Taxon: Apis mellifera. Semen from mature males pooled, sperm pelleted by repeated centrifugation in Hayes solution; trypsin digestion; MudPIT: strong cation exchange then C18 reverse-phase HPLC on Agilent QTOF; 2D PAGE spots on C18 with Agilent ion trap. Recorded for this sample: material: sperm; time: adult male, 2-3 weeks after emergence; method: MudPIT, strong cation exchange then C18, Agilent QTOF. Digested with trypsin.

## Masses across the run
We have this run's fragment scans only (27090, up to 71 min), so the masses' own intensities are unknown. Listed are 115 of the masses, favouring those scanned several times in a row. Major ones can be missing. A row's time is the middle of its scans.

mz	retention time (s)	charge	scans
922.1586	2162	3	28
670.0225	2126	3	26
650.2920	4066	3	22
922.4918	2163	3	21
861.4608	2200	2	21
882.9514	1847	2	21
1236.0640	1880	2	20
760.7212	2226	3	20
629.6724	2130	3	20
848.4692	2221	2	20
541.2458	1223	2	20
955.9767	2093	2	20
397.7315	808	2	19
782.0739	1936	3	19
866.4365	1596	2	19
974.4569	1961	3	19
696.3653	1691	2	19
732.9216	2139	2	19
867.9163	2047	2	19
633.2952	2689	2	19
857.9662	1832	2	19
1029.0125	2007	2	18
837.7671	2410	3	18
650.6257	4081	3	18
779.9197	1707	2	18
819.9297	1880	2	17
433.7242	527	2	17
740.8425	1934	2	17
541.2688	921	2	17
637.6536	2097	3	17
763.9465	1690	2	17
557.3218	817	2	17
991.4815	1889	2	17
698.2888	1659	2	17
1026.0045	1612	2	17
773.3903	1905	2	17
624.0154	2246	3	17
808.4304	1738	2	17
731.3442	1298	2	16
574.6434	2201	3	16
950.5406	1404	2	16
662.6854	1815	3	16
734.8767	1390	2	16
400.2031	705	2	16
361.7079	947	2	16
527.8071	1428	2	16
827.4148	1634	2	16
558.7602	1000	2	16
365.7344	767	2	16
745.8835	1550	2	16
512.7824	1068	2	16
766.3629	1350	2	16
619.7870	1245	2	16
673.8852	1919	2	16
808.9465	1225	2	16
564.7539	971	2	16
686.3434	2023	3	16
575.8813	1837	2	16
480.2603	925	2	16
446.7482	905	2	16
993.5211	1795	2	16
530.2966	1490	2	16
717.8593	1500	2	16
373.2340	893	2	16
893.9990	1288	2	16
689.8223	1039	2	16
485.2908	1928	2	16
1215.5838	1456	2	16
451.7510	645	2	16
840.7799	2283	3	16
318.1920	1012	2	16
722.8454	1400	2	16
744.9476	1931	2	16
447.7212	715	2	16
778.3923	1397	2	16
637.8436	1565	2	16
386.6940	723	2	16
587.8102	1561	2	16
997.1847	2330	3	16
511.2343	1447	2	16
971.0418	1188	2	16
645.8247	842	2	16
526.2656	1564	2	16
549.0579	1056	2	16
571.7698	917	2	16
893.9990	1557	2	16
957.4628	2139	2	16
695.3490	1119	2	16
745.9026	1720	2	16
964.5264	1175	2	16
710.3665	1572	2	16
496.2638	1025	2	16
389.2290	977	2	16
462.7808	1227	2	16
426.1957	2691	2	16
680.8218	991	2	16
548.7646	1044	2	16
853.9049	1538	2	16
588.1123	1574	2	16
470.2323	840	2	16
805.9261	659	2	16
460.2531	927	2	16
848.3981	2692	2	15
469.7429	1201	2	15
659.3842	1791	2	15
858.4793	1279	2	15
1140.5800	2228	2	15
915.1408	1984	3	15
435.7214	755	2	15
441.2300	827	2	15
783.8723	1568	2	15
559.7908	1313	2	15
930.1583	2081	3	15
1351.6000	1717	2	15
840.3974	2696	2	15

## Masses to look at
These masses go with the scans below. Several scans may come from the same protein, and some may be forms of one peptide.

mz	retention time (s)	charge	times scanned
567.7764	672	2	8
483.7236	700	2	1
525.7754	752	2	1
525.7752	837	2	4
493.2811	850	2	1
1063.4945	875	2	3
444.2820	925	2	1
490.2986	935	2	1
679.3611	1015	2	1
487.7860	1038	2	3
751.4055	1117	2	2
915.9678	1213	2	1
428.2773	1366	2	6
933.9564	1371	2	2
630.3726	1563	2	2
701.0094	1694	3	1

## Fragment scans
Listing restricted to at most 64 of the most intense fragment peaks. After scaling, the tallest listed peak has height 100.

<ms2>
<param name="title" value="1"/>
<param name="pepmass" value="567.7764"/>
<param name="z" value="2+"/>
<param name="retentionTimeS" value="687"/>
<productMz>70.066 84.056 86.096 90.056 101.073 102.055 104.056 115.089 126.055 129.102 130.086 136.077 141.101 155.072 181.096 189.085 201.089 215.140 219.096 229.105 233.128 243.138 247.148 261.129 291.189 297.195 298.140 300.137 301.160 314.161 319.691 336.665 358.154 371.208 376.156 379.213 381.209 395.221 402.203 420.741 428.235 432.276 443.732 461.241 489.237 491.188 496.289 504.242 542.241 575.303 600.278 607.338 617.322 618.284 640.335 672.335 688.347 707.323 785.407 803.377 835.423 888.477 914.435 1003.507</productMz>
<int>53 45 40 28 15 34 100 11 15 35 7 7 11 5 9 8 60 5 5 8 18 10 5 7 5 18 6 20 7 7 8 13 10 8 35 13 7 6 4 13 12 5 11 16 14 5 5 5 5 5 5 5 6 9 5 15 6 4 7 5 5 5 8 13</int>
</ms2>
Fragment annotation:
90.056,y1
219.096,y2
707.323,y6
835.423,y7
1003.507,y9
229.105,b2
300.137,b3
428.235,b4
688.347,b6
803.377,b7
402.203,b7++
201.089,y2-H2O
104.056,a1
215.140,internal LE-CO
233.128,internal PY-CO
243.138,internal LE
261.129,internal PY
297.195,internal PAK
376.156,internal PYD
489.237,internal PYDL
504.242,internal KPYD
618.284,internal PYDLE
672.335,internal PAKPYD
70.066,P immonium
86.096,L/I immonium
102.055,E immonium
136.077,Y immonium
Peptide matches: {"MPAKPYDLEA": "99%"}
Source protein: Uncharacterized protein LOC102655436 (LOC102655436, A0A7M7MSH4)

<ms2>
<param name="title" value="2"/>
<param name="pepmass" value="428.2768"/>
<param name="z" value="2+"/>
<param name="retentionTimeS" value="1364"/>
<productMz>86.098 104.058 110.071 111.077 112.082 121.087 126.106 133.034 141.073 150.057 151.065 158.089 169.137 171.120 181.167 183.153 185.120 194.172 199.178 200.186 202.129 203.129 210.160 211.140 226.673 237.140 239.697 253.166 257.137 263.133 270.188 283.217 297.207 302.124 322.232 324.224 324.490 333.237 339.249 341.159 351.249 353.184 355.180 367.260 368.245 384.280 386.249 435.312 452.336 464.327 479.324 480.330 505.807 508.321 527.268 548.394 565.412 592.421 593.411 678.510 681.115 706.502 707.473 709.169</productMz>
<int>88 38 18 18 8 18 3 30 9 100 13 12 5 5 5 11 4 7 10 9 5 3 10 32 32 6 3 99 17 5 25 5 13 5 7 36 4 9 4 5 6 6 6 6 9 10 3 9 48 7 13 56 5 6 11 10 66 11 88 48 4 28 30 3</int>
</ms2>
Fragment annotation:
150.057,y1
263.133,y2
270.188,b2
367.260,b3
480.330,b4
593.411,b5
297.207,b5++
706.502,b6
253.166,b2-NH3
339.249,a3
452.336,a4
565.412,a5
211.140,internal PI
324.224,internal PIL
86.098,L/I immonium
Peptide matches: {"IRPILLM": "98%"}
Source protein: Uncharacterized protein LOC102655436 (LOC102655436, A0A7M7MSH4)

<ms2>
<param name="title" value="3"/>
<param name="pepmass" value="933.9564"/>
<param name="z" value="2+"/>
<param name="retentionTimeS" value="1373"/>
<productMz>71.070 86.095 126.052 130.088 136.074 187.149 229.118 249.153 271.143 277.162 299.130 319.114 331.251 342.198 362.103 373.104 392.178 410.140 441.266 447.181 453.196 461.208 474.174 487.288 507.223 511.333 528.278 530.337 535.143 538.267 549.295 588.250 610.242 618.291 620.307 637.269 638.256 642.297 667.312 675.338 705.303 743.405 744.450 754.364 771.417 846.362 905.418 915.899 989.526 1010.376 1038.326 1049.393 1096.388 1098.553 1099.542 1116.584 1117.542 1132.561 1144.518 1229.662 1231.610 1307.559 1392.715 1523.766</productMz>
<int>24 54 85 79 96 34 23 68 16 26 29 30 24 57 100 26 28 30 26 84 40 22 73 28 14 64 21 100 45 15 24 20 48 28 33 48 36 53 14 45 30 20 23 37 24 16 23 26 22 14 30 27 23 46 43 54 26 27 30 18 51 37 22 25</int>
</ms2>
Fragment annotation:
530.337,y5
744.450,y7
1116.584,y10
1229.662,y11
1392.715,y12
1523.766,y13
229.118,b2
638.256,b5
130.088,y1-NH3
1098.553,y10-H2O
1099.542,y10-NH3
610.242,a5
271.143,internal AQA
362.103,internal DDM
410.140,internal DMY
474.174,internal QDET
86.095,L/I immonium
136.074,Y immonium
Peptide matches: {"IDDMYIQDETLAQAIK": "90%"}
Source protein: Uncharacterized protein LOC102655436 (LOC102655436, A0A7M7MSH4)

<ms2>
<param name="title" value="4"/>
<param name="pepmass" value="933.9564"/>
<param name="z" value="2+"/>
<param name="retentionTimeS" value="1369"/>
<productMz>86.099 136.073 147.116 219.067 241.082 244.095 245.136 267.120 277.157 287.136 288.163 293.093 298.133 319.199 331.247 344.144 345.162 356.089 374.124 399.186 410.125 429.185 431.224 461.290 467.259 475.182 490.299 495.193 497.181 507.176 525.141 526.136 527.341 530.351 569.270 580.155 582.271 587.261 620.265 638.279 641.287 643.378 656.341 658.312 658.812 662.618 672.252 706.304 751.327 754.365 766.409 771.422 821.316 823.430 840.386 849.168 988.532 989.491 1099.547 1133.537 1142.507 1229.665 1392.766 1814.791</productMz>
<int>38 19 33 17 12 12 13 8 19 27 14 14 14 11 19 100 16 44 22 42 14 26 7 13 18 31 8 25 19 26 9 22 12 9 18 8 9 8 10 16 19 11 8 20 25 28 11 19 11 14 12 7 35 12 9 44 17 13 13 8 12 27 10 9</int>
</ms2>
Fragment annotation:
147.116,y1
331.247,y3
988.532,y9
1229.665,y11
1392.766,y12
344.144,b3
475.182,b4
751.327,b6
1099.547,y10-NH3
86.099,L/I immonium
136.073,Y immonium
Peptide matches: {"IDDMYIQDETLAQAIK": "90%"}
Source protein: Uncharacterized protein LOC102655436 (LOC102655436, A0A7M7MSH4)

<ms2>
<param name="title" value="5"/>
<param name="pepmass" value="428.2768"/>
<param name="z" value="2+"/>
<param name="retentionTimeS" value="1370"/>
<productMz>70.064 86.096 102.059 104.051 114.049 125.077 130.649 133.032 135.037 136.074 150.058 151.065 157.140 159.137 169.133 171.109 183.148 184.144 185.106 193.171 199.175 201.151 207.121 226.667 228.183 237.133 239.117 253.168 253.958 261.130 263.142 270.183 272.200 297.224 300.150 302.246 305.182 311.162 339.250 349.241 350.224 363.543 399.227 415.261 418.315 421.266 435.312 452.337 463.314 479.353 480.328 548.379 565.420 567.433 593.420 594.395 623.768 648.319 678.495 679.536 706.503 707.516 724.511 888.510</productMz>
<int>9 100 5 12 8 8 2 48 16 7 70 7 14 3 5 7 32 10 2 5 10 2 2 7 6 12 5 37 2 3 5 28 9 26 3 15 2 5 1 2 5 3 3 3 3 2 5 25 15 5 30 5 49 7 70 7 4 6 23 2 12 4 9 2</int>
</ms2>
Same precursor as scan 2 and at about the same time. The peaks in common include that scan's b2, b4, b5, b6 and y1.
Fragment annotation:
150.058,y1
263.142,y2
270.183,b2
480.328,b4
593.420,b5
706.503,b6
253.168,b2-NH3
349.241,b3-H2O
350.224,b3-NH3
463.314,b4-NH3
339.250,a3
452.337,a4
565.420,a5
678.495,a6
70.064,P immonium
86.096,L/I immonium
104.051,M immonium
707.516,b6 iso1
Peptide matches: {"IRPILLM": "98%"}
Source protein: Uncharacterized protein LOC102655436 (LOC102655436, A0A7M7MSH4)

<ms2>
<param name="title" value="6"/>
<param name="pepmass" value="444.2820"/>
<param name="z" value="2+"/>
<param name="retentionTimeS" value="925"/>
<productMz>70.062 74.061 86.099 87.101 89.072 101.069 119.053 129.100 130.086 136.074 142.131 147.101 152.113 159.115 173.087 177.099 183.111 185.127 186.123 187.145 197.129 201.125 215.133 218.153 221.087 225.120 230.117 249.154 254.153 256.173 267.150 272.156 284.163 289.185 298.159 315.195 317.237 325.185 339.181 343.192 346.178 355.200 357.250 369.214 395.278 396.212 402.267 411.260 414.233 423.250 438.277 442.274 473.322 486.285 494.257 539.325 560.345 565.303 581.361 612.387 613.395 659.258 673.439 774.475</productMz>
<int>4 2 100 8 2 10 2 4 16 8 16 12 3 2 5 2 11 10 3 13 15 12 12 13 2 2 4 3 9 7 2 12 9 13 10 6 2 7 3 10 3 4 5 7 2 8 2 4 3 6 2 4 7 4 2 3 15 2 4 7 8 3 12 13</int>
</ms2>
Fragment annotation:
218.153,y2
289.185,y3
402.267,y4
473.322,y5
560.345,y6
673.439,y7
774.475,y8
215.133,b2
486.285,b5
129.100,y1-H2O
130.086,y1-NH3
201.125,y2-NH3
272.156,y3-NH3
197.129,b2-H2O
581.361,b6-H2O
187.145,a2
185.127,internal AL
74.061,T immonium
86.099,L/I immonium
87.101,L/I immonium iso1
Peptide matches: {"ITLSALAAK": "99%"}
Source protein: Uncharacterized protein LOC102655436 (LOC102655436, A0A7M7MSH4)

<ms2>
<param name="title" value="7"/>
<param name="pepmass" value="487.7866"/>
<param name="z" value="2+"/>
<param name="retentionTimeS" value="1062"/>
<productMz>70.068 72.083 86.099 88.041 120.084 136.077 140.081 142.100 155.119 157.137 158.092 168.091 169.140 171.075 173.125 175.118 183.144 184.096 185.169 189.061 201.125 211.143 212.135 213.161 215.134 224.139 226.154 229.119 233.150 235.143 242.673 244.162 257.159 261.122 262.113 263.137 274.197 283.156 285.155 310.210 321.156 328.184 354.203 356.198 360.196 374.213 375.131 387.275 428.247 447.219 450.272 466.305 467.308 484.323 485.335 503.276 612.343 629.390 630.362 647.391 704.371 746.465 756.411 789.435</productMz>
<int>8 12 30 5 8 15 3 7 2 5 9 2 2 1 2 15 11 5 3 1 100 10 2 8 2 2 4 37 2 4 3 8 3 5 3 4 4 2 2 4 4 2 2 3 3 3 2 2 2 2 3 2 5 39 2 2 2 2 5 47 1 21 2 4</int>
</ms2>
Fragment annotation:
175.118,y1
274.197,y2
387.275,y3
484.323,y4
242.673,y4++
647.391,y5
746.465,y6
229.119,b2
328.184,b3
158.092,y1-NH3
257.159,y2-NH3
467.308,y4-NH3
630.362,y5-NH3
88.041,a1
201.125,a2
185.169,internal LV-CO
211.143,internal PL
213.161,internal LV
235.143,internal VY-CO
261.122,internal YP
263.137,internal VY
310.210,internal PLV
360.196,internal VYP
374.213,internal YPL
70.068,P immonium
72.083,V immonium
86.099,L/I immonium
136.077,Y immonium
Peptide matches: {"DLVYPLVR": "99%"}
Source protein: Uncharacterized protein LOC102655436 (LOC102655436, A0A7M7MSH4)

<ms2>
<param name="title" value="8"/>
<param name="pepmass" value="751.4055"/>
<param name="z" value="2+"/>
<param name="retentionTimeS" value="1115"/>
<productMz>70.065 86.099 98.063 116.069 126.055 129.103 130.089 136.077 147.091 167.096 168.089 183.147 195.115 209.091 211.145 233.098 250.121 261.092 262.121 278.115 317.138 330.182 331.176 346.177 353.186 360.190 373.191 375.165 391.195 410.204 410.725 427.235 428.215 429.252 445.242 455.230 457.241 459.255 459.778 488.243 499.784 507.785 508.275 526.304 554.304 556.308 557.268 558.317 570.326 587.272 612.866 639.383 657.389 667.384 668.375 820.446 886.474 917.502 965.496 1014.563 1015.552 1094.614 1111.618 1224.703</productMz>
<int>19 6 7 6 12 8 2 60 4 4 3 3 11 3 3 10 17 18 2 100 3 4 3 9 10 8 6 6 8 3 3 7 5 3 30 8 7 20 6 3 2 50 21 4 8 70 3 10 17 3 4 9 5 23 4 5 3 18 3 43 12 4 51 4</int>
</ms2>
Fragment annotation:
445.242,y4
558.317,y5
657.389,y6
820.446,y7
410.725,y7++
917.502,y8
459.255,y8++
1014.563,y9
507.785,y9++
1111.618,y10
556.308,y10++
1224.703,y11
612.866,y11++
278.115,b2
391.195,b3
488.243,b4
129.103,y1-H2O
130.089,y1-NH3
330.182,y3-H2O
427.235,y4-H2O
428.215,y4-NH3
639.383,y6-H2O
1094.614,y10-NH3
261.092,b2-NH3
373.191,b3-H2O
250.121,a2
183.147,internal LP-CO
195.115,internal PP
211.145,internal LP
360.190,internal PYV
455.230,internal PPPY
457.241,internal PPYV
570.326,internal PPYVL
667.384,internal PPPYVL
70.065,P immonium
86.099,L/I immonium
136.077,Y immonium
1015.552,y9 iso1
Peptide matches: {"YNLPPPYVLPSNK": "99%"}
Source protein: Uncharacterized protein LOC102655436 (LOC102655436, A0A7M7MSH4)

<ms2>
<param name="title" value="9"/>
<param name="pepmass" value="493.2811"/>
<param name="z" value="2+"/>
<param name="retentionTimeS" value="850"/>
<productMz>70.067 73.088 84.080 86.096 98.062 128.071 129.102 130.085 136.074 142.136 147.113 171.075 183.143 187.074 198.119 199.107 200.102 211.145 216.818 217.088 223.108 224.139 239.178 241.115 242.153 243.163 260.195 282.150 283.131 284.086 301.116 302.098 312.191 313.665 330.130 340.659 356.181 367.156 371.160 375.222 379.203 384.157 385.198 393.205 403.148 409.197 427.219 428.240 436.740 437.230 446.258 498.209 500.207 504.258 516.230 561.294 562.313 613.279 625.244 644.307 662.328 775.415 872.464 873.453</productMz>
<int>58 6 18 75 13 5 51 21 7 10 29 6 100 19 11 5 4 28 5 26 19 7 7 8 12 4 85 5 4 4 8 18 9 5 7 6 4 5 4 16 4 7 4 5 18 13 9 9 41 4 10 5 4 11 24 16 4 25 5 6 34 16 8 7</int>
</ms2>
Fragment annotation:
147.113,y1
260.195,y2
375.222,y3
446.258,y4
561.294,y5
662.328,y6
775.415,y7
872.464,y8
436.740,y8++
211.145,b2
129.102,y1-H2O
130.085,y1-NH3
243.163,y2-NH3
428.240,y4-H2O
644.307,y6-H2O
379.203,y7-H2O++
183.143,a2
187.074,internal DA
302.098,internal DAD
312.191,internal PIT
403.148,internal TDAD
427.219,internal PITD
613.279,internal PITDAD
70.067,P immonium
84.080,K-NH3 immonium
86.096,L/I immonium
873.453,y8 iso1
Peptide matches: {"LPITDADLK": "99%"}
Source protein: Uncharacterized protein LOC102655436 (LOC102655436, A0A7M7MSH4)

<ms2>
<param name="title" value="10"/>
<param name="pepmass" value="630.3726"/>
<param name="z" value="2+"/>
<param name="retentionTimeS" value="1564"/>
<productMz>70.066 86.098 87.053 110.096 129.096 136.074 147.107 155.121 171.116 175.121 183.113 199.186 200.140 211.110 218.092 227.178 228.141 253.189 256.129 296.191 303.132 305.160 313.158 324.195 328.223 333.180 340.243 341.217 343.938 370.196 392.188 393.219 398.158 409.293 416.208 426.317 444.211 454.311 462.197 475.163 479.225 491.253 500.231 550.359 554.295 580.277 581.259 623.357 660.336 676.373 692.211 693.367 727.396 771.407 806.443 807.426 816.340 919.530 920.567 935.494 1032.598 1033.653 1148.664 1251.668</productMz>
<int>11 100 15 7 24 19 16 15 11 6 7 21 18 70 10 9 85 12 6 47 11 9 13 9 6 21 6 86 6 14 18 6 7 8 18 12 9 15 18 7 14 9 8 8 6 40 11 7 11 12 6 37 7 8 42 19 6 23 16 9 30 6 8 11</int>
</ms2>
Fragment annotation:
147.107,y1
392.188,y3
479.225,y4
580.277,y5
693.367,y6
806.443,y7
919.530,y8
1032.598,y9
228.141,b2
341.217,b3
454.311,b4
462.197,y4-NH3
211.110,b2-NH3
324.195,b3-NH3
550.359,b5-NH3
200.140,a2
227.178,internal LI
303.132,internal TSN
328.223,internal LLT
416.208,internal LTSN
86.098,L/I immonium
87.053,N immonium
Peptide matches: {"LNLILLTSNMK": "99%"}
Source protein: Uncharacterized protein LOC102655436 (LOC102655436, A0A7M7MSH4)

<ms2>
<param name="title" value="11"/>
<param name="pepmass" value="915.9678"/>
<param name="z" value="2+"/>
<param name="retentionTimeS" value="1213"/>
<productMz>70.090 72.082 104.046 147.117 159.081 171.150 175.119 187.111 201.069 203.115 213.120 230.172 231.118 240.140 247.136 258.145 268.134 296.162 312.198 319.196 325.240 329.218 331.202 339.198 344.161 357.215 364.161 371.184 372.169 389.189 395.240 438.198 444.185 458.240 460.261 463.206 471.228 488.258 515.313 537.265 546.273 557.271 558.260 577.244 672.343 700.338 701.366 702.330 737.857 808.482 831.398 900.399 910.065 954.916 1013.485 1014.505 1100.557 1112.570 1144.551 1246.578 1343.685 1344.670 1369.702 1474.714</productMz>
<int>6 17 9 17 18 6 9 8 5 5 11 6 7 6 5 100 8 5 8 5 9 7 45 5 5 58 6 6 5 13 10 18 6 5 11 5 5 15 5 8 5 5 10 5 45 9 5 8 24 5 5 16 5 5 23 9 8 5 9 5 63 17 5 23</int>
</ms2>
Fragment annotation:
147.117,y1
331.202,y3
515.313,y5
1343.685,y13
672.343,y13++
1474.714,y14
737.857,y14++
159.081,b2
258.145,b3
357.215,b4
488.258,b5
240.140,b3-H2O
339.198,b4-H2O
329.218,a4
460.261,a5
231.118,internal VM
438.198,internal PGGPE
537.265,internal PGGPEV
72.082,V immonium
1344.670,y13 iso1
Peptide matches: {"SAVVMPGGPEVYEAIPSK": "90%"}
Source protein: Uncharacterized protein LOC102655436 (LOC102655436, A0A7M7MSH4)

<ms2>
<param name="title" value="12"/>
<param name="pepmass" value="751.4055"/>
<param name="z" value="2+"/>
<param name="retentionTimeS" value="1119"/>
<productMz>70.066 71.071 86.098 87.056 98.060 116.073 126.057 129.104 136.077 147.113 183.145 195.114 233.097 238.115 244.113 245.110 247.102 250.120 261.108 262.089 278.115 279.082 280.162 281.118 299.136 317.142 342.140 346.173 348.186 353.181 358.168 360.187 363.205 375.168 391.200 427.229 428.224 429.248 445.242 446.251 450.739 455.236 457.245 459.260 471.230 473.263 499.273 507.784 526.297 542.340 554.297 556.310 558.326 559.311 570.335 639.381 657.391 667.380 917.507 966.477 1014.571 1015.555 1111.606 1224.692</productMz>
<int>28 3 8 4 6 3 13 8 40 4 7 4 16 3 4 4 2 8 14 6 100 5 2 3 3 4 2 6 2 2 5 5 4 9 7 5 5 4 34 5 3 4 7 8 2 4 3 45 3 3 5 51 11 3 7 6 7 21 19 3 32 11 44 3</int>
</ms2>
The same precursor as scan 8 and at about the same time. The peaks in common include scan 8's y6, y8, y8++, y9, y9++, y10, y10++ and y11.
Fragment annotation:
147.113,y1
348.186,y3
445.242,y4
558.326,y5
657.391,y6
917.507,y8
459.260,y8++
1014.571,y9
507.784,y9++
1111.606,y10
556.310,y10++
1224.692,y11
278.115,b2
391.200,b3
129.104,y1-H2O
427.229,y4-H2O
428.224,y4-NH3
639.381,y6-H2O
450.739,y8-NH3++
499.273,y9-NH3++
471.230,b4-NH3
250.120,a2
363.205,a3
195.114,internal PP
299.136,internal PSN
360.187,internal PYV
455.236,internal PPPY
457.245,internal PPYV
554.297,internal PPPYV
570.335,internal PPYVL
667.380,internal PPPYVL
70.066,P immonium
86.098,L/I immonium
87.056,N immonium
136.077,Y immonium
71.071,P immonium iso1
446.251,y4 iso1
Peptide matches: {"YNLPPPYVLPSNK": "99%"}
Source protein: Uncharacterized protein LOC102655436 (LOC102655436, A0A7M7MSH4)

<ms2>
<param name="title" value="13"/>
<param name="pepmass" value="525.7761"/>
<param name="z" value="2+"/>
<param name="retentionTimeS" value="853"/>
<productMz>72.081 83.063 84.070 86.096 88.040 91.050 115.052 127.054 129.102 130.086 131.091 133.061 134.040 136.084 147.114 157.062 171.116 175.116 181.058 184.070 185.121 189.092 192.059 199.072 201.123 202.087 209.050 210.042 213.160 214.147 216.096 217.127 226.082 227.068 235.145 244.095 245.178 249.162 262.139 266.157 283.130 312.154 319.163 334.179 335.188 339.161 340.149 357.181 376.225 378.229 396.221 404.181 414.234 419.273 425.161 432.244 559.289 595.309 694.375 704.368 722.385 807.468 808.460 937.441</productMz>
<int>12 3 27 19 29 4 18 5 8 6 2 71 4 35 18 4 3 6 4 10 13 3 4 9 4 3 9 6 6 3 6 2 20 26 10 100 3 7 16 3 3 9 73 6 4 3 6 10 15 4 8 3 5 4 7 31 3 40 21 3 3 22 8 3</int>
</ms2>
Fragment annotation:
147.114,y1
262.139,y2
319.163,y3
432.244,y4
595.309,y5
694.375,y6
807.468,y7
244.095,b2
357.181,b3
129.102,y1-H2O
130.086,y1-NH3
414.234,y4-H2O
226.082,b2-H2O
227.068,b2-NH3
339.161,b3-H2O
340.149,b3-NH3
88.040,a1
216.096,a2
171.116,internal LG
213.160,internal LV
334.179,internal YLG
376.225,internal LVY
72.081,V immonium
86.096,L/I immonium
808.460,y7 iso1
Peptide matches: {"DQLVYLGDK": "99%"}
Source protein: Uncharacterized protein LOC102655436 (LOC102655436, A0A7M7MSH4)

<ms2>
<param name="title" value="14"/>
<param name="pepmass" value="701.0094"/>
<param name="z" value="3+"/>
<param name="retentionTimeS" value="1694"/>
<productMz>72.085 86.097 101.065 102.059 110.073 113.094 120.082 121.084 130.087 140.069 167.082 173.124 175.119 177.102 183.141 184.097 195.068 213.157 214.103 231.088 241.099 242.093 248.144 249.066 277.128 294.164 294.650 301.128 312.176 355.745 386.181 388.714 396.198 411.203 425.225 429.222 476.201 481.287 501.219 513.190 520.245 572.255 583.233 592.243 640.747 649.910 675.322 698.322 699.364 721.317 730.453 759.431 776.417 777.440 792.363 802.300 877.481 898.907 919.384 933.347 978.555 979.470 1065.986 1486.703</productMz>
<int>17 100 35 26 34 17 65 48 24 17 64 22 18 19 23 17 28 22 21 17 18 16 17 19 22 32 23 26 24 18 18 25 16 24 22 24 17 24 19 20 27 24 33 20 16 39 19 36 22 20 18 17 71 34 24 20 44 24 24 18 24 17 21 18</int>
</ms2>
Fragment annotation:
175.119,y1
312.176,y2
776.417,y6
388.714,y6++
877.481,y7
294.164,y2-H2O
242.093,b2-H2O
698.322,b6-H2O
86.097,L/I immonium
110.073,H immonium
120.082,F immonium
Peptide matches: {"QMTLNQFEETTGFFIHR picked at isotope +2": "80%", "another sequence or form": "20%"}
Source protein: Uncharacterized protein LOC102655436 (LOC102655436, A0A7M7MSH4), if the peptide is right

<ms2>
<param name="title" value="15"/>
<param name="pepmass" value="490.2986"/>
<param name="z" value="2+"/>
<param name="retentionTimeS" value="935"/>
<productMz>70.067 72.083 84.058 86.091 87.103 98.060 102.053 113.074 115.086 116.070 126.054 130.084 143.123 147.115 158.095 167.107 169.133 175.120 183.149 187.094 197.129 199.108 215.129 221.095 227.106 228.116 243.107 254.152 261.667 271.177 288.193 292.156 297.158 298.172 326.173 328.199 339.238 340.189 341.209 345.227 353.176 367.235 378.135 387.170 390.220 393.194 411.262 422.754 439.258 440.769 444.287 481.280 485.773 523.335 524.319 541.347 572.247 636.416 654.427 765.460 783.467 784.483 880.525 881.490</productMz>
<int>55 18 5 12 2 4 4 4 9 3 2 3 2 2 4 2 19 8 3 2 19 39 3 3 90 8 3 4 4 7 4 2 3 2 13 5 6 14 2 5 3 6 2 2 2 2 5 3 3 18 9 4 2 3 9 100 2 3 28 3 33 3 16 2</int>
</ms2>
Fragment annotation:
175.120,y1
345.227,y3
444.287,y4
541.347,y5
271.177,y5++
654.427,y6
783.467,y7
880.525,y8
440.769,y8++
197.129,b2
326.173,b3
439.258,b4
158.095,y1-NH3
328.199,y3-NH3
524.319,y5-NH3
765.460,y7-H2O
169.133,a2
298.172,a3
411.262,a4
199.108,internal PE-CO
227.106,internal PE
254.152,internal PVG
340.189,internal PEI
367.235,internal IPVG
70.067,P immonium
72.083,V immonium
102.053,E immonium
784.483,y7 iso1
Peptide matches: {"VPEIPVGIR": "99%"}
Source protein: Uncharacterized protein LOC102655436 (LOC102655436, A0A7M7MSH4)

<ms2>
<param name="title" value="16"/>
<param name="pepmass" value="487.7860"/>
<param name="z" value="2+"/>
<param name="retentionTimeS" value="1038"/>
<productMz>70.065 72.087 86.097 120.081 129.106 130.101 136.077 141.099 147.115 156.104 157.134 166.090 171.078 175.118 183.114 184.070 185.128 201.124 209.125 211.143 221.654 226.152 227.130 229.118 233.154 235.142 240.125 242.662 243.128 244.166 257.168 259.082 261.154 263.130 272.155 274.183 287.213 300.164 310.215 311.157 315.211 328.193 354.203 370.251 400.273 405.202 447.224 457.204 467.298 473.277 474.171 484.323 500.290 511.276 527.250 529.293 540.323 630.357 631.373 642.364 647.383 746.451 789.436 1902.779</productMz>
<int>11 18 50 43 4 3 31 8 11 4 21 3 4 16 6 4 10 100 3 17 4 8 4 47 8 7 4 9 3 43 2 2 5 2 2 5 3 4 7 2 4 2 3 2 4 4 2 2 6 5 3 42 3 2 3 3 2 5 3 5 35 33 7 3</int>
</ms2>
Same precursor as scan 7 and at about the same time. The peaks in common include that scan's b2, b3, y1, y4, y5 and y6.
Fragment annotation:
175.118,y1
274.183,y2
484.323,y4
242.662,y4++
647.383,y5
746.451,y6
229.118,b2
328.193,b3
370.251,y3-NH3
467.298,y4-NH3
630.357,y5-NH3
201.124,a2
211.143,internal PL
310.215,internal PLV
473.277,internal LVYP
70.065,P immonium
86.097,L/I immonium
136.077,Y immonium
Peptide matches: {"DLVYPLVR": "99%"}
Source protein: Uncharacterized protein LOC102655436 (LOC102655436, A0A7M7MSH4)

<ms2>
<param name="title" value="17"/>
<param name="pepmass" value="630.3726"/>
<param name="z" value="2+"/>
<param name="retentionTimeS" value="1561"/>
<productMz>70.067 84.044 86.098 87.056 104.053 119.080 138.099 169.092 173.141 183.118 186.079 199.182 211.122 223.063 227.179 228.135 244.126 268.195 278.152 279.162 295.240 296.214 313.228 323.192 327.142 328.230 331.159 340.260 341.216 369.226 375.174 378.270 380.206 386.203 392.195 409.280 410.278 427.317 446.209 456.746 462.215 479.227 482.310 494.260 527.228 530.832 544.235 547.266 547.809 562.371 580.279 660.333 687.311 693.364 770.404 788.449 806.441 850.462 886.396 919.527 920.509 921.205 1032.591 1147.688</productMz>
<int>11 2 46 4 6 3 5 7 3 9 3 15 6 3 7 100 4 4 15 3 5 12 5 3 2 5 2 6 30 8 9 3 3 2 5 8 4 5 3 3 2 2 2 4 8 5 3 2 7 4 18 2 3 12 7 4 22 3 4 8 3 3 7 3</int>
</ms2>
The same precursor as scan 10 and at about the same time. Recurring here: scan 10's b3, y3, y4, y5, y6, y7, y8 and y9.
Fragment annotation:
278.152,y2
392.195,y3
479.227,y4
580.279,y5
693.364,y6
806.441,y7
919.527,y8
1032.591,y9
228.135,b2
341.216,b3
375.174,y3-NH3
313.228,a3
199.182,internal LI-CO
227.179,internal LI
340.260,internal LIL
86.098,L/I immonium
87.056,N immonium
104.053,M immonium
Peptide matches: {"LNLILLTSNMK": "99%"}
Source protein: Uncharacterized protein LOC102655436 (LOC102655436, A0A7M7MSH4)

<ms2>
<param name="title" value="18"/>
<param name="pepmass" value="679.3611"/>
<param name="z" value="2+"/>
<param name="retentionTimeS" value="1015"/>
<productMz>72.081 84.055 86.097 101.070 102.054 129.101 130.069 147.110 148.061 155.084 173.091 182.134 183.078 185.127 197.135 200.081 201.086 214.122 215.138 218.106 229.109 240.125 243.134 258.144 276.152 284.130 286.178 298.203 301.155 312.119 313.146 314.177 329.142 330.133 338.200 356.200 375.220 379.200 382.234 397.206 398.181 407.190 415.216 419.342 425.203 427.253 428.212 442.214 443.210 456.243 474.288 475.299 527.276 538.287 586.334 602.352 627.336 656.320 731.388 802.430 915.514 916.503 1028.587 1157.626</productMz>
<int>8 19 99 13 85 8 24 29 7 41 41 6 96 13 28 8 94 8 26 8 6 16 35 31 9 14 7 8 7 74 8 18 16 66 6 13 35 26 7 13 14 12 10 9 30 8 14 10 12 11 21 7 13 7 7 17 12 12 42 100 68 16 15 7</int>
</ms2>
Fragment annotation:
147.110,y1
276.152,y2
375.220,y3
474.288,y4
602.352,y5
731.388,y6
802.430,y7
915.514,y8
1028.587,y9
1157.626,y10
201.086,b2
330.133,b3
443.210,b4
627.336,b6
129.101,y1-H2O
258.144,y2-H2O
183.078,b2-H2O
312.119,b3-H2O
425.203,b4-H2O
538.287,b5-H2O
102.054,a1
173.091,a2
415.216,a4
185.127,internal LA
215.138,internal EL-CO
243.134,internal EL
329.142,internal AEQ
427.253,internal AELL
428.212,internal AEQV
456.243,internal EQVV
72.081,V immonium
86.097,L/I immonium
101.070,Q immonium
475.299,y4 iso1
916.503,y8 iso1
Peptide matches: {"EAELLAEQVVEK": "99%"}
Source protein: Uncharacterized protein LOC102655436 (LOC102655436, A0A7M7MSH4)

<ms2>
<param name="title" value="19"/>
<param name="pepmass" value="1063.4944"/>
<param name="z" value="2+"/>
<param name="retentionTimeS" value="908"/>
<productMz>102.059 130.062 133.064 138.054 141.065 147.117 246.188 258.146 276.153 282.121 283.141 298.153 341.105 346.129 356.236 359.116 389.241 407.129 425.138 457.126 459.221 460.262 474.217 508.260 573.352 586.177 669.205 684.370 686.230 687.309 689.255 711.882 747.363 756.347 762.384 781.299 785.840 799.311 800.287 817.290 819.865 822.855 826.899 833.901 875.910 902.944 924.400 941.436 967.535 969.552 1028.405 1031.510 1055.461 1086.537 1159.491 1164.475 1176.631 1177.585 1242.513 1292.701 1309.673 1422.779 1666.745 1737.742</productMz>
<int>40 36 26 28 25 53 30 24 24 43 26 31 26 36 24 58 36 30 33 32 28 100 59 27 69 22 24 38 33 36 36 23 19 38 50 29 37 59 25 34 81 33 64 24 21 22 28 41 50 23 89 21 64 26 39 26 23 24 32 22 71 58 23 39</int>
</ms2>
Fragment annotation:
147.117,y1
276.153,y2
389.241,y3
460.262,y4
573.352,y5
967.535,y8
1309.673,y11
1422.779,y12
711.882,y12++
762.384,y13++
826.899,y14++
941.436,y16++
359.116,b3
817.290,b7
1159.491,b10
1666.745,b14
1737.742,b15
258.146,y2-H2O
684.370,y6-NH3
1176.631,y10-H2O
1177.585,y10-NH3
875.910,y15-NH3++
341.105,b3-H2O
457.126,b4-NH3
586.177,b5-NH3
686.230,b6-H2O
799.311,b7-H2O
800.287,b7-NH3
Peptide matches: {"DENDETIDQVHEQLALEK": "99%"}
Source protein: Uncharacterized protein LOC102655436 (LOC102655436, A0A7M7MSH4)

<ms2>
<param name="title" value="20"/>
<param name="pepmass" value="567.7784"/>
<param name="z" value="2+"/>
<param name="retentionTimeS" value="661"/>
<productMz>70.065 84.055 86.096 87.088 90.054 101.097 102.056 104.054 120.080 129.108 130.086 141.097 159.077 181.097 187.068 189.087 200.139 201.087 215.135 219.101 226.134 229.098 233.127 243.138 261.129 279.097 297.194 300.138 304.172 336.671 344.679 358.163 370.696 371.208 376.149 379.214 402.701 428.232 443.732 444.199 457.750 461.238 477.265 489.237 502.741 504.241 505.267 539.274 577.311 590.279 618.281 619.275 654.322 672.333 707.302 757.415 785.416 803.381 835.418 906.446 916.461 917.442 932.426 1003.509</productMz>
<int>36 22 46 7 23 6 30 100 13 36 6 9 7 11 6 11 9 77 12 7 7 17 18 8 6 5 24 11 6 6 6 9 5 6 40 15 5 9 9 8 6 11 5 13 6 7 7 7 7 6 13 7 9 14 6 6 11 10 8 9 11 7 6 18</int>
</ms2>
Same precursor as scan 1 and at about the same time. Shared peaks include scan 1's b2, b3, b4, b7, y1, y2, y7 and y9.
Fragment annotation:
90.054,y1
219.101,y2
707.302,y6
835.418,y7
906.446,y8
1003.509,y9
229.098,b2
300.138,b3
428.232,b4
344.679,b6++
803.381,b7
916.461,b8
201.087,y2-H2O
200.139,internal AK
215.135,internal LE-CO
243.138,internal LE
279.097,internal YD
297.194,internal PAK
358.163,internal DLE
376.149,internal PYD
489.237,internal PYDL
504.241,internal KPYD
618.281,internal PYDLE
672.333,internal PAKPYD
70.065,P immonium
86.096,L/I immonium
102.056,E immonium
104.054,M immonium
619.275,internal PYDLE iso1
Peptide matches: {"MPAKPYDLEA": "99%"}
Source protein: Uncharacterized protein LOC102655436 (LOC102655436, A0A7M7MSH4)

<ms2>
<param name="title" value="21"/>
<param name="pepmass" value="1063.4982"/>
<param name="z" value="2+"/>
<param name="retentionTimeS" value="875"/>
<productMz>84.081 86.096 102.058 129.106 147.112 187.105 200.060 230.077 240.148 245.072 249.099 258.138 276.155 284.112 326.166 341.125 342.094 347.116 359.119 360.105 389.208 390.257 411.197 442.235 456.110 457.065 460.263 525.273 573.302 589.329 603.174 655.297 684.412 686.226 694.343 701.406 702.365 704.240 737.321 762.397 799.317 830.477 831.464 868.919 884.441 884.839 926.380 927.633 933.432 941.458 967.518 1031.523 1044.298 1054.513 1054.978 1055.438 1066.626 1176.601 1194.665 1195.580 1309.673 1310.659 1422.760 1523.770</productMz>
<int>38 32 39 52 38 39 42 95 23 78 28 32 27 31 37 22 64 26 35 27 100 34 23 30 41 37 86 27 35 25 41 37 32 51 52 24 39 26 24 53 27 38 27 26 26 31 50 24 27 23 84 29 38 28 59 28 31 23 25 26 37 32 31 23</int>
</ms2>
The same precursor as scan 19. The peaks in common include scan 19's y1, y2, y4, y8, y11, y12, y13++ and y16++.
Fragment annotation:
147.112,y1
276.155,y2
460.263,y4
701.406,y6
830.477,y7
967.518,y8
1066.626,y9
1194.665,y10
1309.673,y11
1422.760,y12
1523.770,y13
762.397,y13++
884.441,y15++
941.458,y16++
245.072,b2
359.119,b3
603.174,b5
704.240,b6
258.138,y2-H2O
684.412,y6-NH3
525.273,y9-NH3++
1176.601,y10-H2O
589.329,y10-NH3++
342.094,b3-NH3
686.226,b6-H2O
799.317,b7-H2O
1054.513,p-H2O++
1054.978,p-NH3++
230.077,internal ND
442.235,internal EQLA
84.081,K-NH3 immonium
86.096,L/I immonium
1310.659,y11 iso1
Peptide matches: {"DENDETIDQVHEQLALEK": "99%"}
Source protein: Uncharacterized protein LOC102655436 (LOC102655436, A0A7M7MSH4)

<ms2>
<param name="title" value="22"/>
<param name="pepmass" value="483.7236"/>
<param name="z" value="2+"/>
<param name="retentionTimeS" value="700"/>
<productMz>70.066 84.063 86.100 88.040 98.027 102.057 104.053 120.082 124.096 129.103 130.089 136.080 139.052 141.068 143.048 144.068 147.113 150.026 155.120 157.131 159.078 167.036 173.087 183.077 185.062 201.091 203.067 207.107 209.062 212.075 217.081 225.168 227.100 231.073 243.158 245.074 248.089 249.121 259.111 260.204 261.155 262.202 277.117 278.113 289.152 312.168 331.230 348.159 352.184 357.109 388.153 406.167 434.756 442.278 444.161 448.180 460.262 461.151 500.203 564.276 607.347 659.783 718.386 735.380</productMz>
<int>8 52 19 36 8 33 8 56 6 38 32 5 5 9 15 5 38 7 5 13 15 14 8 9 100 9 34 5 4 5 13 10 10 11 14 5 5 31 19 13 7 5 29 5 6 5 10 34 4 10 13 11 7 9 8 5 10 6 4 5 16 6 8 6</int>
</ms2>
Fragment annotation:
147.113,y1
260.204,y2
331.230,y3
460.262,y4
607.347,y5
129.103,y1-H2O
130.089,y1-NH3
442.278,y4-H2O
718.386,y6-H2O
88.040,a1
203.067,a2
348.159,internal FEA
388.153,internal EFE-H2O
406.167,internal EFE
102.057,E immonium
120.082,F immonium
Peptide matches: {"DDEFEAIK": "99%"}
Source protein: Uncharacterized protein LOC102655436 (LOC102655436, A0A7M7MSH4)

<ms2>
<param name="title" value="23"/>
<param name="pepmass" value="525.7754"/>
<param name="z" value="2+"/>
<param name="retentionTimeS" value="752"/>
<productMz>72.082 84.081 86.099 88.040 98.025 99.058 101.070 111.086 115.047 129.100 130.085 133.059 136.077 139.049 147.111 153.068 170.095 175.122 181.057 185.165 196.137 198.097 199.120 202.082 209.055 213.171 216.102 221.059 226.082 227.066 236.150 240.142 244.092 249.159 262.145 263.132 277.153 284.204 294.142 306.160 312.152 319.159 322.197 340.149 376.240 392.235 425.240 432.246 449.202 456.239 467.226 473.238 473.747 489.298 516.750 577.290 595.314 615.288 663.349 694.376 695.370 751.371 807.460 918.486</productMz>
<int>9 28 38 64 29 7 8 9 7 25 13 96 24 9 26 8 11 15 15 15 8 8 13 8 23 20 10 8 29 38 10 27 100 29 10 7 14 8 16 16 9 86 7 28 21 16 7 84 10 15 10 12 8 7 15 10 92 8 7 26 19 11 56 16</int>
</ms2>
Same precursor as scan 13, but 2 min earlier. Recurring here: scan 13's b2, y1, y2, y3, y4, y5, y6 and y7.
Fragment annotation:
147.111,y1
262.145,y2
319.159,y3
432.246,y4
595.314,y5
694.376,y6
807.460,y7
244.092,b2
456.239,b4
129.100,y1-H2O
130.085,y1-NH3
577.290,y5-H2O
918.486,y8-NH3
226.082,b2-H2O
227.066,b2-NH3
340.149,b3-NH3
88.040,a1
216.102,a2
249.159,internal YL-CO
277.153,internal YL
449.202,internal YLGD
72.082,V immonium
84.081,K-NH3 immonium
86.099,L/I immonium
101.070,Q immonium
136.077,Y immonium
695.370,y6 iso1
Peptide matches: {"DQLVYLGDK": "99%"}
Source protein: Uncharacterized protein LOC102655436 (LOC102655436, A0A7M7MSH4)

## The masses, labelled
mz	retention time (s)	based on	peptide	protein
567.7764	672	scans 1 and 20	MPAKPYDLEA	Uncharacterized protein LOC102655436 (A0A7M7MSH4)
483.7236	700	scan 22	DDEFEAIK	Uncharacterized protein LOC102655436 (A0A7M7MSH4)
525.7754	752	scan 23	DQLVYLGDK	Uncharacterized protein LOC102655436 (A0A7M7MSH4)
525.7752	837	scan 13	DQLVYLGDK	Uncharacterized protein LOC102655436 (A0A7M7MSH4)
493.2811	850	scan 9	LPITDADLK	Uncharacterized protein LOC102655436 (A0A7M7MSH4)
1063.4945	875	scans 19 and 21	DENDETIDQVHEQLALEK	Uncharacterized protein LOC102655436 (A0A7M7MSH4)
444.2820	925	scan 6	ITLSALAAK	Uncharacterized protein LOC102655436 (A0A7M7MSH4)
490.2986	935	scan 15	VPEIPVGIR	Uncharacterized protein LOC102655436 (A0A7M7MSH4)
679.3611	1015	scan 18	EAELLAEQVVEK	Uncharacterized protein LOC102655436 (A0A7M7MSH4)
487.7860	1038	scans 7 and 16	DLVYPLVR	Uncharacterized protein LOC102655436 (A0A7M7MSH4)
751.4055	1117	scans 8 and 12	YNLPPPYVLPSNK	Uncharacterized protein LOC102655436 (A0A7M7MSH4)
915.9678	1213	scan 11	SAVVMPGGPEVYEAIPSK	Uncharacterized protein LOC102655436 (A0A7M7MSH4)
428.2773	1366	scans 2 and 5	IRPILLM	Uncharacterized protein LOC102655436 (A0A7M7MSH4)
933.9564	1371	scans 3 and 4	IDDMYIQDETLAQAIK	Uncharacterized protein LOC102655436 (A0A7M7MSH4)
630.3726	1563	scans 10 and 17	LNLILLTSNMK	Uncharacterized protein LOC102655436 (A0A7M7MSH4)
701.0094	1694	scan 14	QMTLNQFEETTGFFIHR picked at isotope +2 (uncertain)	Uncharacterized protein LOC102655436 (A0A7M7MSH4), if the peptide is right

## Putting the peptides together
- Scans 1, 2, 3, 4, 5, 6, 7, 8, 9, 10, 11, 12, 13, 15, 16, 17, 18, 19, 20, 21, 22 and 23: 14 peptides of Uncharacterized protein LOC102655436 (LOC102655436, A0A7M7MSH4). These scans cover residues 953-961, 964-975, 1035-1045, 1048-1065, 1068-1080, 1122-1139, 1164-1179, 1201-1216, 1357-1365, 1618-1625, 1841-1850, 1947-1954 and 2254-2262 of its 2578 residues. Scan 14 may belong here too.